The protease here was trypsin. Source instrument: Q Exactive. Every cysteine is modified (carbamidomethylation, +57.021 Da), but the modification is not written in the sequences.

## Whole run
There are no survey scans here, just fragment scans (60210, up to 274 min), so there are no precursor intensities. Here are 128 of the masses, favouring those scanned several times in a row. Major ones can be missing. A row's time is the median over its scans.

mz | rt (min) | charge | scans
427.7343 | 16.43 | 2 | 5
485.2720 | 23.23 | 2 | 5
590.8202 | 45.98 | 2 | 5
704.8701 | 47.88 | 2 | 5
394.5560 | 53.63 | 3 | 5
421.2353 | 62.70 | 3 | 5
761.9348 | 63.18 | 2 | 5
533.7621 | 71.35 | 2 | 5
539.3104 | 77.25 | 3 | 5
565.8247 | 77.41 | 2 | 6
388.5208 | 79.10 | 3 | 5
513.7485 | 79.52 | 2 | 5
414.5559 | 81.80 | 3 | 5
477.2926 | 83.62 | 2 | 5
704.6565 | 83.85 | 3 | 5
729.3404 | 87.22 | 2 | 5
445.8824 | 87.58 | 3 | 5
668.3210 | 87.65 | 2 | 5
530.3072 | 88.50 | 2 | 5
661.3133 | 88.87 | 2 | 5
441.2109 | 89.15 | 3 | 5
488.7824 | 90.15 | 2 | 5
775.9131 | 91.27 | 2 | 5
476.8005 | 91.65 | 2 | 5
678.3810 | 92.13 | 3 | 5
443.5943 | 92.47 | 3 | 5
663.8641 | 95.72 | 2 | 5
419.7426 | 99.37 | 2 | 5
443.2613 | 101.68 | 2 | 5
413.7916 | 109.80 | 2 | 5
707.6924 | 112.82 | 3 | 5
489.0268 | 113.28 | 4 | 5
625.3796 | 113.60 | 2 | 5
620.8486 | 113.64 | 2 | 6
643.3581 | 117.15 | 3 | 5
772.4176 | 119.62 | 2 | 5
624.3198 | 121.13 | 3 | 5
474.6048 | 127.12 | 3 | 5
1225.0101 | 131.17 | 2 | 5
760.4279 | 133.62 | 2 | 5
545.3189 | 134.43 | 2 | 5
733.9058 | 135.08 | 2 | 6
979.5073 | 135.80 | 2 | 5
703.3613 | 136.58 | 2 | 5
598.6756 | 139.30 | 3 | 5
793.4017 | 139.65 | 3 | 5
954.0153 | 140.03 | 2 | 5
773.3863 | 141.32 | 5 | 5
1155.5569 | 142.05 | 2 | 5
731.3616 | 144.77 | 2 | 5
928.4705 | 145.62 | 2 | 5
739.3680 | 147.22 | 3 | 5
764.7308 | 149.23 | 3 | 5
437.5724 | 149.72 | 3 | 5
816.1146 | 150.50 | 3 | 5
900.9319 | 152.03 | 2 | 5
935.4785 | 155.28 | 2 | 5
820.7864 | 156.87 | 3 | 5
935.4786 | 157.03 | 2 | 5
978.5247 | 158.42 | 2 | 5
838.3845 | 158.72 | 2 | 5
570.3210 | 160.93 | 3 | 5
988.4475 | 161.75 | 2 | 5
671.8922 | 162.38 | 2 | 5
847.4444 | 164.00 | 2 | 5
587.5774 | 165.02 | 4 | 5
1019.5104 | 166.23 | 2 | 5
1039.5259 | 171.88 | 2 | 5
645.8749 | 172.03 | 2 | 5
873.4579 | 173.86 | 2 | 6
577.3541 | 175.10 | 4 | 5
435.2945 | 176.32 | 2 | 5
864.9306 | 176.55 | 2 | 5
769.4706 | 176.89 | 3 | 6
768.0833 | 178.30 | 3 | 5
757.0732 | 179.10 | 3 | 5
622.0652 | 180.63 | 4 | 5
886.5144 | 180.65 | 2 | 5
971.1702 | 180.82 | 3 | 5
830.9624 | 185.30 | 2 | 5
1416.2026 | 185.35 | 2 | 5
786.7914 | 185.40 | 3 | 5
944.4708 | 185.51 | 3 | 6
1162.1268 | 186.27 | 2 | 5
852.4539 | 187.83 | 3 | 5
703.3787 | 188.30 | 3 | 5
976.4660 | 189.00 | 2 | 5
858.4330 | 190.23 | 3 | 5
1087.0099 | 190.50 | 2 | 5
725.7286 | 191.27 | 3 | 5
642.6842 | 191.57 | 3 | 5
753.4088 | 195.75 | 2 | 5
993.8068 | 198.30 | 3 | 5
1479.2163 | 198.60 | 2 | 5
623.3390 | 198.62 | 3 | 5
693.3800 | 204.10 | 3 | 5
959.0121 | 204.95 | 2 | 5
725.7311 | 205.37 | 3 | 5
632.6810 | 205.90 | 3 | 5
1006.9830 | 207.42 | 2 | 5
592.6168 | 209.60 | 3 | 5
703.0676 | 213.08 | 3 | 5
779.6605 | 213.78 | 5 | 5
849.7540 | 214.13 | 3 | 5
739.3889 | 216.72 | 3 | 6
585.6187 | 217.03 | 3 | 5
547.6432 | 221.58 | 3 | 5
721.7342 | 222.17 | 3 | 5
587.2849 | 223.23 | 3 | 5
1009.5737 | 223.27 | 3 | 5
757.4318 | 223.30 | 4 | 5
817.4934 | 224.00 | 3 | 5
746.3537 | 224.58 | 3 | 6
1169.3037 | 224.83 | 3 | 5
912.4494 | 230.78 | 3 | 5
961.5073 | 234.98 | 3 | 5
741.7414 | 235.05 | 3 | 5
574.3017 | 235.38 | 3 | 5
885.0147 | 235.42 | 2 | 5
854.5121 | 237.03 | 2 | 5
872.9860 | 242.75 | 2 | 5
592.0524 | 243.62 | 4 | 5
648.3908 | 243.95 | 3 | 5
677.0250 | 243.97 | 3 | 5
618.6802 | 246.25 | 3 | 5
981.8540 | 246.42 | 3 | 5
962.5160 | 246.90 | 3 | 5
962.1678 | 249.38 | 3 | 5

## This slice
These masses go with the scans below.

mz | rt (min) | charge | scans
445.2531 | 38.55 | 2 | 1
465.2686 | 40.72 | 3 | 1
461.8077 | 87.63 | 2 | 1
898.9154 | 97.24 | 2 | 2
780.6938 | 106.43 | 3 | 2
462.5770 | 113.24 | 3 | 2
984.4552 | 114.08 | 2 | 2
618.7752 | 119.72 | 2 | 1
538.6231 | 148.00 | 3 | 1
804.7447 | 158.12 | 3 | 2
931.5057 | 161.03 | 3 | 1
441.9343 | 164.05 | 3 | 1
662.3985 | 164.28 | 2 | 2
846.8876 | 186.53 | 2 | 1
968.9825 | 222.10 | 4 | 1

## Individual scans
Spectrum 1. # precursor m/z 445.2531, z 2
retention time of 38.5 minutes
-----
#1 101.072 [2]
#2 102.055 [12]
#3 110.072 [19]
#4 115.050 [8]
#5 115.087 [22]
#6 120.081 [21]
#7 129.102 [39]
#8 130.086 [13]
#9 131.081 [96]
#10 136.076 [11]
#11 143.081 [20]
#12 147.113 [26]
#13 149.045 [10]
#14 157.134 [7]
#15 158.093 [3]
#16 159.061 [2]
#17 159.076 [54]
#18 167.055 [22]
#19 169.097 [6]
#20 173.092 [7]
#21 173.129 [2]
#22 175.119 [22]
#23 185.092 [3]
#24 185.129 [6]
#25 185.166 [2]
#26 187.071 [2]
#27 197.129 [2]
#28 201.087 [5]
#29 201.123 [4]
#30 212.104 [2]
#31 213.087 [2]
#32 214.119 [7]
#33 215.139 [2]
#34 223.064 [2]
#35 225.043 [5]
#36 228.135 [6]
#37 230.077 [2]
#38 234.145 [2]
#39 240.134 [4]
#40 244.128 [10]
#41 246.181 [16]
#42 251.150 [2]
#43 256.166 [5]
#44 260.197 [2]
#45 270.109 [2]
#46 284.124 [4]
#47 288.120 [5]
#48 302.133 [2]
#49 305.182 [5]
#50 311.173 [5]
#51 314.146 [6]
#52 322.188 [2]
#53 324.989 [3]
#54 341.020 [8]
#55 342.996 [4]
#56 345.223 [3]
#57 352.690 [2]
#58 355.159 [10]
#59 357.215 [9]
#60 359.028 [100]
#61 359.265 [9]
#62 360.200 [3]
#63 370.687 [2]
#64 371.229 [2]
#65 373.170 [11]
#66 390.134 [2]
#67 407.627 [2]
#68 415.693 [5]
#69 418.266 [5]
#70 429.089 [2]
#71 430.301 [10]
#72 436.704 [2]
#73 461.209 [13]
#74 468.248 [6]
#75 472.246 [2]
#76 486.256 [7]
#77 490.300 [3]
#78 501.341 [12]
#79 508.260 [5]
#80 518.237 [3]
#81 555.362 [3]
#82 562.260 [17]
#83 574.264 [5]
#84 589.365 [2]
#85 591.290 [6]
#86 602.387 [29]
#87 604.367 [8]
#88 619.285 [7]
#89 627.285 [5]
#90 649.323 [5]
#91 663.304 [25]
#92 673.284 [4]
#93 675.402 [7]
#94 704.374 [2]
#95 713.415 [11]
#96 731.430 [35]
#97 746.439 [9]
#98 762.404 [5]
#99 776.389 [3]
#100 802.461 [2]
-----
Likeliest peptide: SAETAALVK, probability 99%
Labelled peaks: immonium E 102.055 | y(1)-H2O 129.102 | y(1)-NH3 130.086 | a(2) 131.081 | y(1) 147.113 | b(2) 159.076 | int. TAA 244.128 | y(2) 246.181 | int. AAL 256.166 | b(3)-H2O 270.109 | int. AET-H2O 284.124 | b(3) 288.120 | int. AET 302.133 | y(7)-H2O++ 357.215 | y(3) 359.265 | int. AETA 373.170 | y(4) 430.301 | y(5) 501.341 | y(6) 602.387 | y(7)-H2O 713.415 | y(7) 731.430 | y(8) 802.461

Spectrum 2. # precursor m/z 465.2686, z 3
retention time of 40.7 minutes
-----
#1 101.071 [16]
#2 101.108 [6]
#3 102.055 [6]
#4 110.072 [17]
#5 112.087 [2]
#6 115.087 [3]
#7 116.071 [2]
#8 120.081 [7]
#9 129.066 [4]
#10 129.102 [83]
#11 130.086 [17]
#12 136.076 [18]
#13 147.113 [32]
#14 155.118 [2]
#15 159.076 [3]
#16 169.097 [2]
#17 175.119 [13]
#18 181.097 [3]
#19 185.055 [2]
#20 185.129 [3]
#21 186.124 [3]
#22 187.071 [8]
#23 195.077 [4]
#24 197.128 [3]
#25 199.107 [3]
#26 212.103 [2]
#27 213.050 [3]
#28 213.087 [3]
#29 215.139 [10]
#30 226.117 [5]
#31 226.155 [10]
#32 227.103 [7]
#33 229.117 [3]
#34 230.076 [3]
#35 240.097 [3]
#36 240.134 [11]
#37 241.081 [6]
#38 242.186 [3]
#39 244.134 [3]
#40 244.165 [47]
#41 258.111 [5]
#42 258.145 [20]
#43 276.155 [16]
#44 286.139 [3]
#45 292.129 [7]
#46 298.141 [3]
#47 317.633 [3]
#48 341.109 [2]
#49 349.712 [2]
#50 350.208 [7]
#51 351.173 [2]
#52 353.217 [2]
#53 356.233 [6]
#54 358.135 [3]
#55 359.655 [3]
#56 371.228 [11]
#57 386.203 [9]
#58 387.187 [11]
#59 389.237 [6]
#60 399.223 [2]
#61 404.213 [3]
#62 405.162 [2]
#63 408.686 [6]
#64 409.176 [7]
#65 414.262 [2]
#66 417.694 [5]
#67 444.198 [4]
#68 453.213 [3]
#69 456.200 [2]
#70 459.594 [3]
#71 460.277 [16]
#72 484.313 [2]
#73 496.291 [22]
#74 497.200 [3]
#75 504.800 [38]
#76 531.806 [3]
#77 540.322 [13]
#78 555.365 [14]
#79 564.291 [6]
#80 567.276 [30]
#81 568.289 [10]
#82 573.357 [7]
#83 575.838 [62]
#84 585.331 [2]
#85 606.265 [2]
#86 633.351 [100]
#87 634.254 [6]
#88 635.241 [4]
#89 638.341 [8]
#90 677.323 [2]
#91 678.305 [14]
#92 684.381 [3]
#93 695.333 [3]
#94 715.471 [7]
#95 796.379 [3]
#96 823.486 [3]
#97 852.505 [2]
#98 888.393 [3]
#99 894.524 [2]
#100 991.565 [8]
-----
Likeliest peptide: KDAAPAERPILGR, probability 99%
Labelled peaks: a(1) 101.108 | immonium E 102.055 | immonium R-NH3 112.087 | y(1) 175.119 | b(2)-H2O 226.117 | b(2)-NH3 227.103 | int. AAP 240.134 | b(3)-NH3 298.141 | y(6)++ 356.233 | b(4) 386.203 | prec-NH3+++ 459.594 | y(9)-NH3++ 496.291 | y(9)++ 504.800 | y(10)-NH3++ 531.806 | y(10)++ 540.322 | y(5) 555.365 | y(11)++ 575.838 | y(12)++ 633.351 | y(7)-NH3 823.486 | y(9)-NH3 991.565

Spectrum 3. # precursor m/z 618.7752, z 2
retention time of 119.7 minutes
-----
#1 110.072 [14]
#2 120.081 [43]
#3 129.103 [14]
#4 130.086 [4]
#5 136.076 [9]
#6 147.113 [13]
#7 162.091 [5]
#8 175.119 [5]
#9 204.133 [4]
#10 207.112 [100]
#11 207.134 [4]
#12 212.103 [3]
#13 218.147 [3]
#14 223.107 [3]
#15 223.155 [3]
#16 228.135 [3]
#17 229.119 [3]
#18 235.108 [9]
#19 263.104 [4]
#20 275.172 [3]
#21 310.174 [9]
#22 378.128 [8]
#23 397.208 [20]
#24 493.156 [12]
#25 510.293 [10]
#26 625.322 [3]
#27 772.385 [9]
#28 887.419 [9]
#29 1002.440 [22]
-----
Likeliest peptide: SFDDFDISYK, probability 99%
Labelled peaks: immonium F 120.081 | y(1)-H2O 129.103 | y(1)-NH3 130.086 | immonium Y 136.076 | y(1) 147.113 | a(2) 207.112 | int. DI 229.119 | b(2) 235.108 | int. FD 263.104 | y(2) 310.174 | int. FDD 378.128 | y(3) 397.208 | int. DDFD 493.156 | y(4) 510.293 | y(5) 625.322 | y(6) 772.385 | y(7) 887.419 | y(8) 1002.440

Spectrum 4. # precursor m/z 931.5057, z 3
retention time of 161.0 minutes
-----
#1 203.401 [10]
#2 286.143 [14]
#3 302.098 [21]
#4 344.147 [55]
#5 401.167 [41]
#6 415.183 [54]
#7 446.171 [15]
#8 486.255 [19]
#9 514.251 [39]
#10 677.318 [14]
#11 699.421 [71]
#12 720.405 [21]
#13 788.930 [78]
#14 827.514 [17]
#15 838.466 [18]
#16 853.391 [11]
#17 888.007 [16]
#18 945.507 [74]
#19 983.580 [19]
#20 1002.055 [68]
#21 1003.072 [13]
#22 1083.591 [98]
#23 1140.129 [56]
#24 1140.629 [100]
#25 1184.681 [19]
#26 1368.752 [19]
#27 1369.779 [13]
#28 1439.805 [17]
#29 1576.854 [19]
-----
Likeliest peptide: not identified

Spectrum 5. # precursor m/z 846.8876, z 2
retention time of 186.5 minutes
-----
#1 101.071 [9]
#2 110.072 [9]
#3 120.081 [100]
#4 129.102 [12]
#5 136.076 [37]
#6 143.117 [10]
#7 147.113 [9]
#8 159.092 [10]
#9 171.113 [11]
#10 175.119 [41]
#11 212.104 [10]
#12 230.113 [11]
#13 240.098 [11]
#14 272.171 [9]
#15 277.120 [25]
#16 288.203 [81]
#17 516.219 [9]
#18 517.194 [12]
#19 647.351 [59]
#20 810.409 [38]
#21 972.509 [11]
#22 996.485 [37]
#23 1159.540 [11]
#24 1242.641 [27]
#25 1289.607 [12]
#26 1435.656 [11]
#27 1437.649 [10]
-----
Likeliest peptide: QEFEYWYPFDIR, probability 98%
Labelled peaks: a(1) 101.071 | immonium F 120.081 | immonium Y 136.076 | immonium W 159.092 | y(1) 175.119 | a(2) 230.113 | b(2)-H2O 240.098 | y(2) 288.203 | b(4)-H2O 516.219 | b(4)-NH3 517.194 | y(5) 647.351 | y(6) 810.409 | y(7) 996.485 | y(8) 1159.540 | y(10) 1435.656

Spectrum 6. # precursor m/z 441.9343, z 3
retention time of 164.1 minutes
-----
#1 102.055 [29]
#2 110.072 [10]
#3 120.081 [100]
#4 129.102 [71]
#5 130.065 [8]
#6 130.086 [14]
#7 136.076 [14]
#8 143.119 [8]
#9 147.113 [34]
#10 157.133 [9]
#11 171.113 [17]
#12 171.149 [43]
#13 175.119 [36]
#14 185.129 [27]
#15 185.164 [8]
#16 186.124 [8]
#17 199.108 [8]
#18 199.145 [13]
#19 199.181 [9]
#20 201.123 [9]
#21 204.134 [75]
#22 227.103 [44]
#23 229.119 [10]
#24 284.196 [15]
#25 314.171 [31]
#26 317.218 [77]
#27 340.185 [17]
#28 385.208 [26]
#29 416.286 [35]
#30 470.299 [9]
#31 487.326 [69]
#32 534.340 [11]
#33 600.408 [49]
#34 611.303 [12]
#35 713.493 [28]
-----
Likeliest peptide: VVDAPEILAVIGK, probability 99%
Labelled peaks: immonium E 102.055 | y(1)-H2O 129.102 | y(1)-NH3 130.086 | int. AV-CO 143.119 | y(1) 147.113 | int. LA-CO 157.133 | int. AV 171.113 | a(2) 171.149 | int. LA 185.129 | y(2)-H2O 186.124 | int. PE-CO 199.108 | b(2) 199.145 | y(2) 204.134 | int. PE 227.103 | int. LAV 284.196 | b(3) 314.171 | y(3) 317.218 | int. PEI 340.185 | b(4) 385.208 | y(4) 416.286 | y(9)++ 470.299 | y(5) 487.326 | y(6) 600.408 | b(6) 611.303 | y(7) 713.493

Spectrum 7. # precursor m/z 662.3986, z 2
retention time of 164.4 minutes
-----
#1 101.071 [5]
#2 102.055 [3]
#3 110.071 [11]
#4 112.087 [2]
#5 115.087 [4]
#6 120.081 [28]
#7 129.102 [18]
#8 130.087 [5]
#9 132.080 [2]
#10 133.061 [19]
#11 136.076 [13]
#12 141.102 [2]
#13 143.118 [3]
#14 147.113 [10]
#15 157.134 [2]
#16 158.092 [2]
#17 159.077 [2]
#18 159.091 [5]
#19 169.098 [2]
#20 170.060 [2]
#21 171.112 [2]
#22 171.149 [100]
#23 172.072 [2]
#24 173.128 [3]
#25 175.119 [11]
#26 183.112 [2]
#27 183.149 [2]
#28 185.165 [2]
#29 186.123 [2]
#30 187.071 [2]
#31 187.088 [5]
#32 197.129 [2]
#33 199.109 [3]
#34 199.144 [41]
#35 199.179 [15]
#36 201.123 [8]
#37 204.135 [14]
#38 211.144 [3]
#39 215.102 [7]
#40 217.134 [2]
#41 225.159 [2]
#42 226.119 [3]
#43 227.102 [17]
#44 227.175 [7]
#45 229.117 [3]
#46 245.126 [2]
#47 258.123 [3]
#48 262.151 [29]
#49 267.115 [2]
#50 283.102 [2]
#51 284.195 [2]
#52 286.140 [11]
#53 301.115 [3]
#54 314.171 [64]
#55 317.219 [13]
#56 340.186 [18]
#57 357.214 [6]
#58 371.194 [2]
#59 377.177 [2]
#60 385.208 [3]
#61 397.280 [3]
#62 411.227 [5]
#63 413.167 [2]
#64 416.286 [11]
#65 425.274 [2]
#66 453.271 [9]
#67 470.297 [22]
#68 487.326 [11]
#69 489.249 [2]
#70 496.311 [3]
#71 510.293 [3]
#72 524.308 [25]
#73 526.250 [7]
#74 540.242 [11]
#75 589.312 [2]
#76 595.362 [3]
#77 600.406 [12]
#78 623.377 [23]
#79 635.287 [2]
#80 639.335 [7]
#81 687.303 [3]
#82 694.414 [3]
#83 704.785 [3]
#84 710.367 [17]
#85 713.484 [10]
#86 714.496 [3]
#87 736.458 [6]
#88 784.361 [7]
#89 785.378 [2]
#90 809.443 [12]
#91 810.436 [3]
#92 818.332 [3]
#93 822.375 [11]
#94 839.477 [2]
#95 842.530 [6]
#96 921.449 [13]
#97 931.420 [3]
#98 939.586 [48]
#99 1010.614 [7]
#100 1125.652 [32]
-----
The same neutral mass as scan 6, at another charge and at about the same time. The peaks in common include that scan's b(4), y(1), y(2), y(3), y(4), y(5), y(6) and y(9)++.
Likeliest peptide: VVDAPEILAVIGK, probability 99%
Labelled peaks: immonium E 102.055 | y(1)-H2O 129.102 | y(1)-NH3 130.087 | int. AP-CO 141.102 | int. AV-CO 143.118 | y(1) 147.113 | int. DA-CO 159.077 | int. AP 169.098 | int. AV 171.112 | a(2) 171.149 | y(2)-H2O 186.123 | int. DA 187.071 | int. PE-CO 199.109 | b(2) 199.144 | int. IL-CO 199.179 | y(2) 204.135 | int. VD 215.102 | int. PE 227.102 | int. IL 227.175 | int. LAV 284.195 | int. VDA 286.140 | b(3) 314.171 | y(3) 317.219 | int. PEI 340.186 | a(4) 357.214 | b(4) 385.208 | int. ILAV 397.280 | int. DAPE 413.167 | y(4) 416.286 | int. PEIL 453.271 | y(9)++ 470.297 | y(5) 487.326 | int. PEILA 524.308 | y(6) 600.406 | int. PEILAV 623.377 | y(8) 842.530 | y(9) 939.586 | y(11) 1125.652

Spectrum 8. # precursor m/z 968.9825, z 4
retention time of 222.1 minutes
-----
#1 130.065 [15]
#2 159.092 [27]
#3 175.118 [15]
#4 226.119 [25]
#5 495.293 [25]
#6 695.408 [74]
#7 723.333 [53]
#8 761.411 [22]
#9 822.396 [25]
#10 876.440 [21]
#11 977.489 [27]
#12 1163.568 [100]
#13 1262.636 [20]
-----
Likeliest peptide: VTPQLGVPPEEAGAAVAAESSTGTWTTVWTDGLTSLDR at M+2, probability 60%
Labelled peaks: immonium W 159.092 | y(1) 175.118 | int. PQ 226.119 | int. PQLGV 495.293 | b(7) 695.408 | y(7) 761.411 | y(8) 876.440 | y(9) 977.489 | y(10) 1163.568 | y(11) 1262.636

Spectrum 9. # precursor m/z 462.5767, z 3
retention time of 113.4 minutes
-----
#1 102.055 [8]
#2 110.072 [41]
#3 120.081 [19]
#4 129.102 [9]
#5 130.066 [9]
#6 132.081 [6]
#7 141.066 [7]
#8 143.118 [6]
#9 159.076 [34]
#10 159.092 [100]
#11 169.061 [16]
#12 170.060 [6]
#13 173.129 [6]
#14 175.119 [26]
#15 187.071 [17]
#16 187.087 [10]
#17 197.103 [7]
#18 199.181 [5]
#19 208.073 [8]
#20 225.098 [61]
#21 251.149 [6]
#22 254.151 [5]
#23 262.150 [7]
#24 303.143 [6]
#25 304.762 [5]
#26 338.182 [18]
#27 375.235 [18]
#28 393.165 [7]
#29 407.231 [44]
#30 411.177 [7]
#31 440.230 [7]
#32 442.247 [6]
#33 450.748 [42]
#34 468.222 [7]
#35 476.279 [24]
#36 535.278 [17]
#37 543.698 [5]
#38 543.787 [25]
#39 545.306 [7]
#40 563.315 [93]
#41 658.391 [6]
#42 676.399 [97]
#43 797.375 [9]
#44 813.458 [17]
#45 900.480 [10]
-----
Likeliest peptide: EGLWSHLSTISR, probability 99%
Labelled peaks: a(1) 102.055 | immonium H 110.072 | a(2) 159.076 | immonium W 159.092 | b(2)-H2O 169.061 | y(1) 175.119 | b(2) 187.071 | int. SH-CO 197.103 | int. SH 225.098 | int. HL 251.149 | y(2) 262.150 | int. SHL 338.182 | y(3) 375.235 | int. WSH-H2O 393.165 | y(7)++ 407.231 | int. WSH 411.177 | y(8)++ 450.748 | b(4)-H2O 468.222 | y(4) 476.279 | y(9)-NH3++ 535.278 | y(9)++ 543.787 | y(5)-H2O 545.306 | y(5) 563.315 | y(6)-H2O 658.391 | y(6) 676.399 | y(7) 813.458 | y(8) 900.480

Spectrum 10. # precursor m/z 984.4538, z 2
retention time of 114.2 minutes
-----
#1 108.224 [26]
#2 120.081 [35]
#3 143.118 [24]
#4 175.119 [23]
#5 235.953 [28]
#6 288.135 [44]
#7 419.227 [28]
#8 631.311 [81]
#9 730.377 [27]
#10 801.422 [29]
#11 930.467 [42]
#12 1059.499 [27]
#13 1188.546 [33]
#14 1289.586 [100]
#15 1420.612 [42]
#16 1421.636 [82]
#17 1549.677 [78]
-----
Likeliest peptide: unidentified

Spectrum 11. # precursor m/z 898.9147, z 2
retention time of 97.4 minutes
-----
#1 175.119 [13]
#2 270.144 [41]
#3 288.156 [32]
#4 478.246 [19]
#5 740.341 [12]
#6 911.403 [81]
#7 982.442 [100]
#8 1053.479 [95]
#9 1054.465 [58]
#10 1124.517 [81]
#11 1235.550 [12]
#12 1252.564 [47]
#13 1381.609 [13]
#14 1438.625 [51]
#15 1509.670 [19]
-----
Likeliest peptide: SSLAGEQAAAGNFDTAMR, probability 75%
Labelled peaks: y(1) 175.119 | b(3)-H2O 270.144 | b(3) 288.156 | y(4) 478.246 | y(6) 740.341 | y(8) 911.403 | y(9) 982.442 | y(10) 1053.479 | y(11) 1124.517 | y(12)-NH3 1235.550 | y(12) 1252.564 | y(13) 1381.609 | y(14) 1438.625 | y(15) 1509.670

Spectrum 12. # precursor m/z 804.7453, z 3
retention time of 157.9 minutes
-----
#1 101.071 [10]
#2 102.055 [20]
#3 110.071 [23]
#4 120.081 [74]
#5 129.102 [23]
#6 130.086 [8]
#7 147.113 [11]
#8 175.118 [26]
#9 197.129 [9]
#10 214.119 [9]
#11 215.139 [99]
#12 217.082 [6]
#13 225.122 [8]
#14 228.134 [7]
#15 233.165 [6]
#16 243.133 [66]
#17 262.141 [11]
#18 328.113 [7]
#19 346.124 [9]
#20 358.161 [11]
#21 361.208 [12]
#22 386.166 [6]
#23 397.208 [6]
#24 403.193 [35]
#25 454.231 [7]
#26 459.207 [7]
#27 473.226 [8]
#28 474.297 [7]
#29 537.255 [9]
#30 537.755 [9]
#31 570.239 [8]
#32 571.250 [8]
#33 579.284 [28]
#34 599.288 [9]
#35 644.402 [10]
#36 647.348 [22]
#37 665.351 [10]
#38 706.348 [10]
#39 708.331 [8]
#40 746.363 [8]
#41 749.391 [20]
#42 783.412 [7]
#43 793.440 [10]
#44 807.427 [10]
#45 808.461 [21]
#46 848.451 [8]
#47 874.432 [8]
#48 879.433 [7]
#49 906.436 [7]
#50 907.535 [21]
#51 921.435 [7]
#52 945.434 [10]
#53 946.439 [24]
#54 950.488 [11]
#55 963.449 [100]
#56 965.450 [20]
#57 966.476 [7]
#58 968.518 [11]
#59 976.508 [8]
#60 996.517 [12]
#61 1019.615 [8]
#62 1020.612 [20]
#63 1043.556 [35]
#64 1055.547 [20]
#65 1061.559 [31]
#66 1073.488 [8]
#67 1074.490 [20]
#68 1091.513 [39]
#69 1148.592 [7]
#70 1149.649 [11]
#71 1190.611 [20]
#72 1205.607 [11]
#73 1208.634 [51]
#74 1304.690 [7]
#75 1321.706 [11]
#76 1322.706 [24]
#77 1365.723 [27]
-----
Likeliest peptide: ELLATHPGLEFLQGTPEFQER, probability 99%
Labelled peaks: immonium Q 101.071 | a(1) 102.055 | immonium H 110.071 | immonium F 120.081 | y(1) 175.118 | a(2) 215.139 | b(2)-H2O 225.122 | b(2) 243.133 | int. PGLE 397.208 | y(6)++ 403.193 | y(8)-H2O++ 473.226 | y(9)-H2O++ 537.255 | y(9)-H2O++ 13C 537.755 | y(4) 579.284 | b(6)-H2O 647.348 | b(6) 665.351 | y(5) 708.331 | y(15)++ 874.432 | y(7) 906.436 | y(8)-H2O 945.434 | y(8)-NH3 946.439 | y(8) 963.449 | b(10)-H2O 1043.556 | b(10) 1061.559 | y(9)-H2O 1073.488 | y(9)-NH3 1074.490 | y(9) 1091.513 | b(11)-H2O 1190.611 | b(11) 1208.634 | b(12) 1321.706
Looks chimeric with: LEDTELVYGIIVDK (2+), giving y(1) 147.113 | y(2) 262.141 | b(3) 358.161 | y(3) 361.208 | b(4) 459.207 | y(9) 1019.615

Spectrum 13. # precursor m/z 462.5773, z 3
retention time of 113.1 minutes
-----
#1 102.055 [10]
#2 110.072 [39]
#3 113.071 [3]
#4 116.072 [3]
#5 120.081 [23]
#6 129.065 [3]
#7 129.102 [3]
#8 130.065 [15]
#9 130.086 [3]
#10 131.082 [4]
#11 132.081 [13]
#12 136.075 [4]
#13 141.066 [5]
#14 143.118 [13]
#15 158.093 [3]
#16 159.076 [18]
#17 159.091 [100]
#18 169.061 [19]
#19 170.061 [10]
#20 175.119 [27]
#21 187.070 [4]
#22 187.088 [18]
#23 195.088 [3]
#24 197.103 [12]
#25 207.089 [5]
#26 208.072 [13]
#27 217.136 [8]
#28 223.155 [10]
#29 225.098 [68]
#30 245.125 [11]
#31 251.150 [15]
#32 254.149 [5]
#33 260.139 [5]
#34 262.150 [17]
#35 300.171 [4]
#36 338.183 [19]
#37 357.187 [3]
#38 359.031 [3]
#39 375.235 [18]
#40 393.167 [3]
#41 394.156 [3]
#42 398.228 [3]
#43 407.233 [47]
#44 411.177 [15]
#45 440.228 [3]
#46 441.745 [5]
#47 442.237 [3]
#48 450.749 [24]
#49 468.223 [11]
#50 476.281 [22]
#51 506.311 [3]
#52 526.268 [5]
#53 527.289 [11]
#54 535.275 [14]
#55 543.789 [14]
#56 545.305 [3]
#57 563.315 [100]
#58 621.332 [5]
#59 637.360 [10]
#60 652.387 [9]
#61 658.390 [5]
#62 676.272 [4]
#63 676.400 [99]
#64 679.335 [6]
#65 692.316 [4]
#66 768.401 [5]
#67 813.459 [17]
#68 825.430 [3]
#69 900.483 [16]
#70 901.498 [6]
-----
Same precursor as scan 9 and at about the same time. Recurring here: that scan's y(4), y(5), y(6), y(7), y(7)++, y(8), y(8)++ and y(9)++.
Likeliest peptide: EGLWSHLSTISR, probability 99%
Labelled peaks: a(1) 102.055 | immonium H 110.072 | y(1)-NH3 158.093 | a(2) 159.076 | immonium W 159.091 | b(2)-H2O 169.061 | y(1) 175.119 | b(2) 187.070 | int. SH-CO 197.103 | int. SH-H2O 207.089 | int. HL-CO 223.155 | int. SH 225.098 | y(2)-NH3 245.125 | int. HL 251.150 | y(2) 262.150 | int. LW 300.171 | int. SHL 338.183 | y(3) 375.235 | int. WSH-H2O 393.167 | y(7)-H2O++ 398.228 | y(7)++ 407.233 | int. WSH 411.177 | y(8)-H2O++ 441.745 | y(8)-NH3++ 442.237 | y(8)++ 450.749 | b(4)-H2O 468.223 | y(4) 476.281 | y(9)-NH3++ 535.275 | y(9)++ 543.789 | y(5)-H2O 545.305 | y(5) 563.315 | y(6)-H2O 658.390 | y(6) 676.400 | b(6)-H2O 692.316 | y(7) 813.459 | y(8) 900.483

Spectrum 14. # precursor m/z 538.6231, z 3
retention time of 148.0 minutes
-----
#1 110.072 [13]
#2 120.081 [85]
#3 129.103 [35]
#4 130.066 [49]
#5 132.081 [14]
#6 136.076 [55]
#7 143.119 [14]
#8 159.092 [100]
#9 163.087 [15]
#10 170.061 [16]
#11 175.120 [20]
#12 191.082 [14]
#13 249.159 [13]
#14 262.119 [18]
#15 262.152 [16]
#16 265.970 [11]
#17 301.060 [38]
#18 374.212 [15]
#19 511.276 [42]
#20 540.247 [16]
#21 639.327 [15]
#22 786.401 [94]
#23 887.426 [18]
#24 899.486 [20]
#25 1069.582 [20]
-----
Likeliest peptide: WSGTLGLIFQHAGAR, probability 99%
Labelled peaks: immonium H 110.072 | immonium F 120.081 | immonium W 159.092 | y(1) 175.120 | y(4) 374.212 | y(5) 511.276 | y(6) 639.327 | y(7) 786.401 | y(8) 899.486 | y(10) 1069.582

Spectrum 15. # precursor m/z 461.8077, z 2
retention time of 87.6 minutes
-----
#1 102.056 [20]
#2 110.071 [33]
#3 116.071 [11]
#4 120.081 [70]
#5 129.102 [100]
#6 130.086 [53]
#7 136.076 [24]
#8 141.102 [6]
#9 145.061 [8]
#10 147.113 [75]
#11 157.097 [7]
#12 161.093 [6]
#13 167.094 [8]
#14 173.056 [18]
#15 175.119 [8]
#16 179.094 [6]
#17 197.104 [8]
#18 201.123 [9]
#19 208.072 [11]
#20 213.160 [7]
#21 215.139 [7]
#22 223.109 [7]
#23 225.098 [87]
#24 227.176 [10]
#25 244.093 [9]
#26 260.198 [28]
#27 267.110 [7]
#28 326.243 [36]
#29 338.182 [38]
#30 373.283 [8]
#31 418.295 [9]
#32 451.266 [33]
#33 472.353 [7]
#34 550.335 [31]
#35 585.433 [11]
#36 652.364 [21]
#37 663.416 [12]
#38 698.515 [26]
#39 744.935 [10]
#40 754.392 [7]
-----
Likeliest peptide: SHLLVLLK, probability 99%
Labelled peaks: immonium H 110.071 | y(1)-H2O 129.102 | y(1)-NH3 130.086 | y(1) 147.113 | a(2) 197.104 | int. LV 213.160 | b(2) 225.098 | int. LL 227.176 | y(2) 260.198 | int. LLV 326.243 | b(3) 338.182 | y(3) 373.283 | y(7)++ 418.295 | b(4) 451.266 | y(4) 472.353 | b(5) 550.335 | y(5) 585.433 | b(6) 663.416 | y(6) 698.515

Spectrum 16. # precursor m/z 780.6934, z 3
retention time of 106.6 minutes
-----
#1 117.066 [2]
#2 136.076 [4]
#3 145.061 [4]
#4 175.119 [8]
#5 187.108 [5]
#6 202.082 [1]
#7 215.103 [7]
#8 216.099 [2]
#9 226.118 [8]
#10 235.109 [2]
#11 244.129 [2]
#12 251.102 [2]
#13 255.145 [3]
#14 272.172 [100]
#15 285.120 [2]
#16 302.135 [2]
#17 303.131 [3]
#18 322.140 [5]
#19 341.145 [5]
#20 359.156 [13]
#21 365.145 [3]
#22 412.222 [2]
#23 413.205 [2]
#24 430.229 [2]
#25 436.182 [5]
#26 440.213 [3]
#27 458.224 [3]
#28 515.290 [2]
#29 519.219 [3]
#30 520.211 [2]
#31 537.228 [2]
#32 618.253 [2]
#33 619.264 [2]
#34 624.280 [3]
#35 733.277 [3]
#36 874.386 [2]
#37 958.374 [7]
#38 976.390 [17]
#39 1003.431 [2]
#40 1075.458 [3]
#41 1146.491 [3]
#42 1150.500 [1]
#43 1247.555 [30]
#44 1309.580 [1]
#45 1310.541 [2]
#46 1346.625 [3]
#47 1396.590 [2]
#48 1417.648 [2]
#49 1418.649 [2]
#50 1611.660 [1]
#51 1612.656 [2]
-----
Likeliest peptide: GSVDVTNSYAVPFEEDDKDPR, probability 99%
Labelled peaks: a(2) 117.066 | immonium Y 136.076 | b(2) 145.061 | y(1) 175.119 | int. SV 187.108 | int. NS 202.082 | int. VD 215.103 | int. TN 216.099 | b(3)-H2O 226.118 | int. YA 235.109 | b(3) 244.129 | int. SY 251.102 | y(2)-NH3 255.145 | y(2) 272.172 | int. TNS-H2O 285.120 | int. SVD 302.135 | int. TNS 303.131 | int. SYA 322.140 | b(4)-H2O 341.145 | b(4) 359.156 | int. NSY 365.145 | a(5) 430.229 | int. NSYA 436.182 | b(5)-H2O 440.213 | b(5) 458.224 | y(4) 515.290 | y(10)++ 624.280 | y(7) 874.386 | y(8) 1003.431 | y(9) 1150.500 | y(10) 1247.555 | y(11) 1346.625 | y(12) 1417.648 | y(12) 13C 1418.649

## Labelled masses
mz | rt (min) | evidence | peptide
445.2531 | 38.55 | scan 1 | SAETAALVK
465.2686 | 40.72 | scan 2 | KDAAPAERPILGR
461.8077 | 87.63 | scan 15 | SHLLVLLK
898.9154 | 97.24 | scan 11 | SSLAGEQAAAGNFDTAMR (uncertain)
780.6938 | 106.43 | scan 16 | GSVDVTNSYAVPFEEDDKDPR
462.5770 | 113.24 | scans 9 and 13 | EGLWSHLSTISR
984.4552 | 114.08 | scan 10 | unknown
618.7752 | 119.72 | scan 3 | SFDDFDISYK
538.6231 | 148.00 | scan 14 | WSGTLGLIFQHAGAR
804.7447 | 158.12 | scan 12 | ELLATHPGLEFLQGTPEFQER
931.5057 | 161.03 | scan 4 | unknown
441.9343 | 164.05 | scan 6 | VVDAPEILAVIGK
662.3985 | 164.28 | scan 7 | VVDAPEILAVIGK
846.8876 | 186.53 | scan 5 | QEFEYWYPFDIR
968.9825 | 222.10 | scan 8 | VTPQLGVPPEEAGAAVAAESSTGTWTTVWTDGLTSLDR at M+2 (uncertain)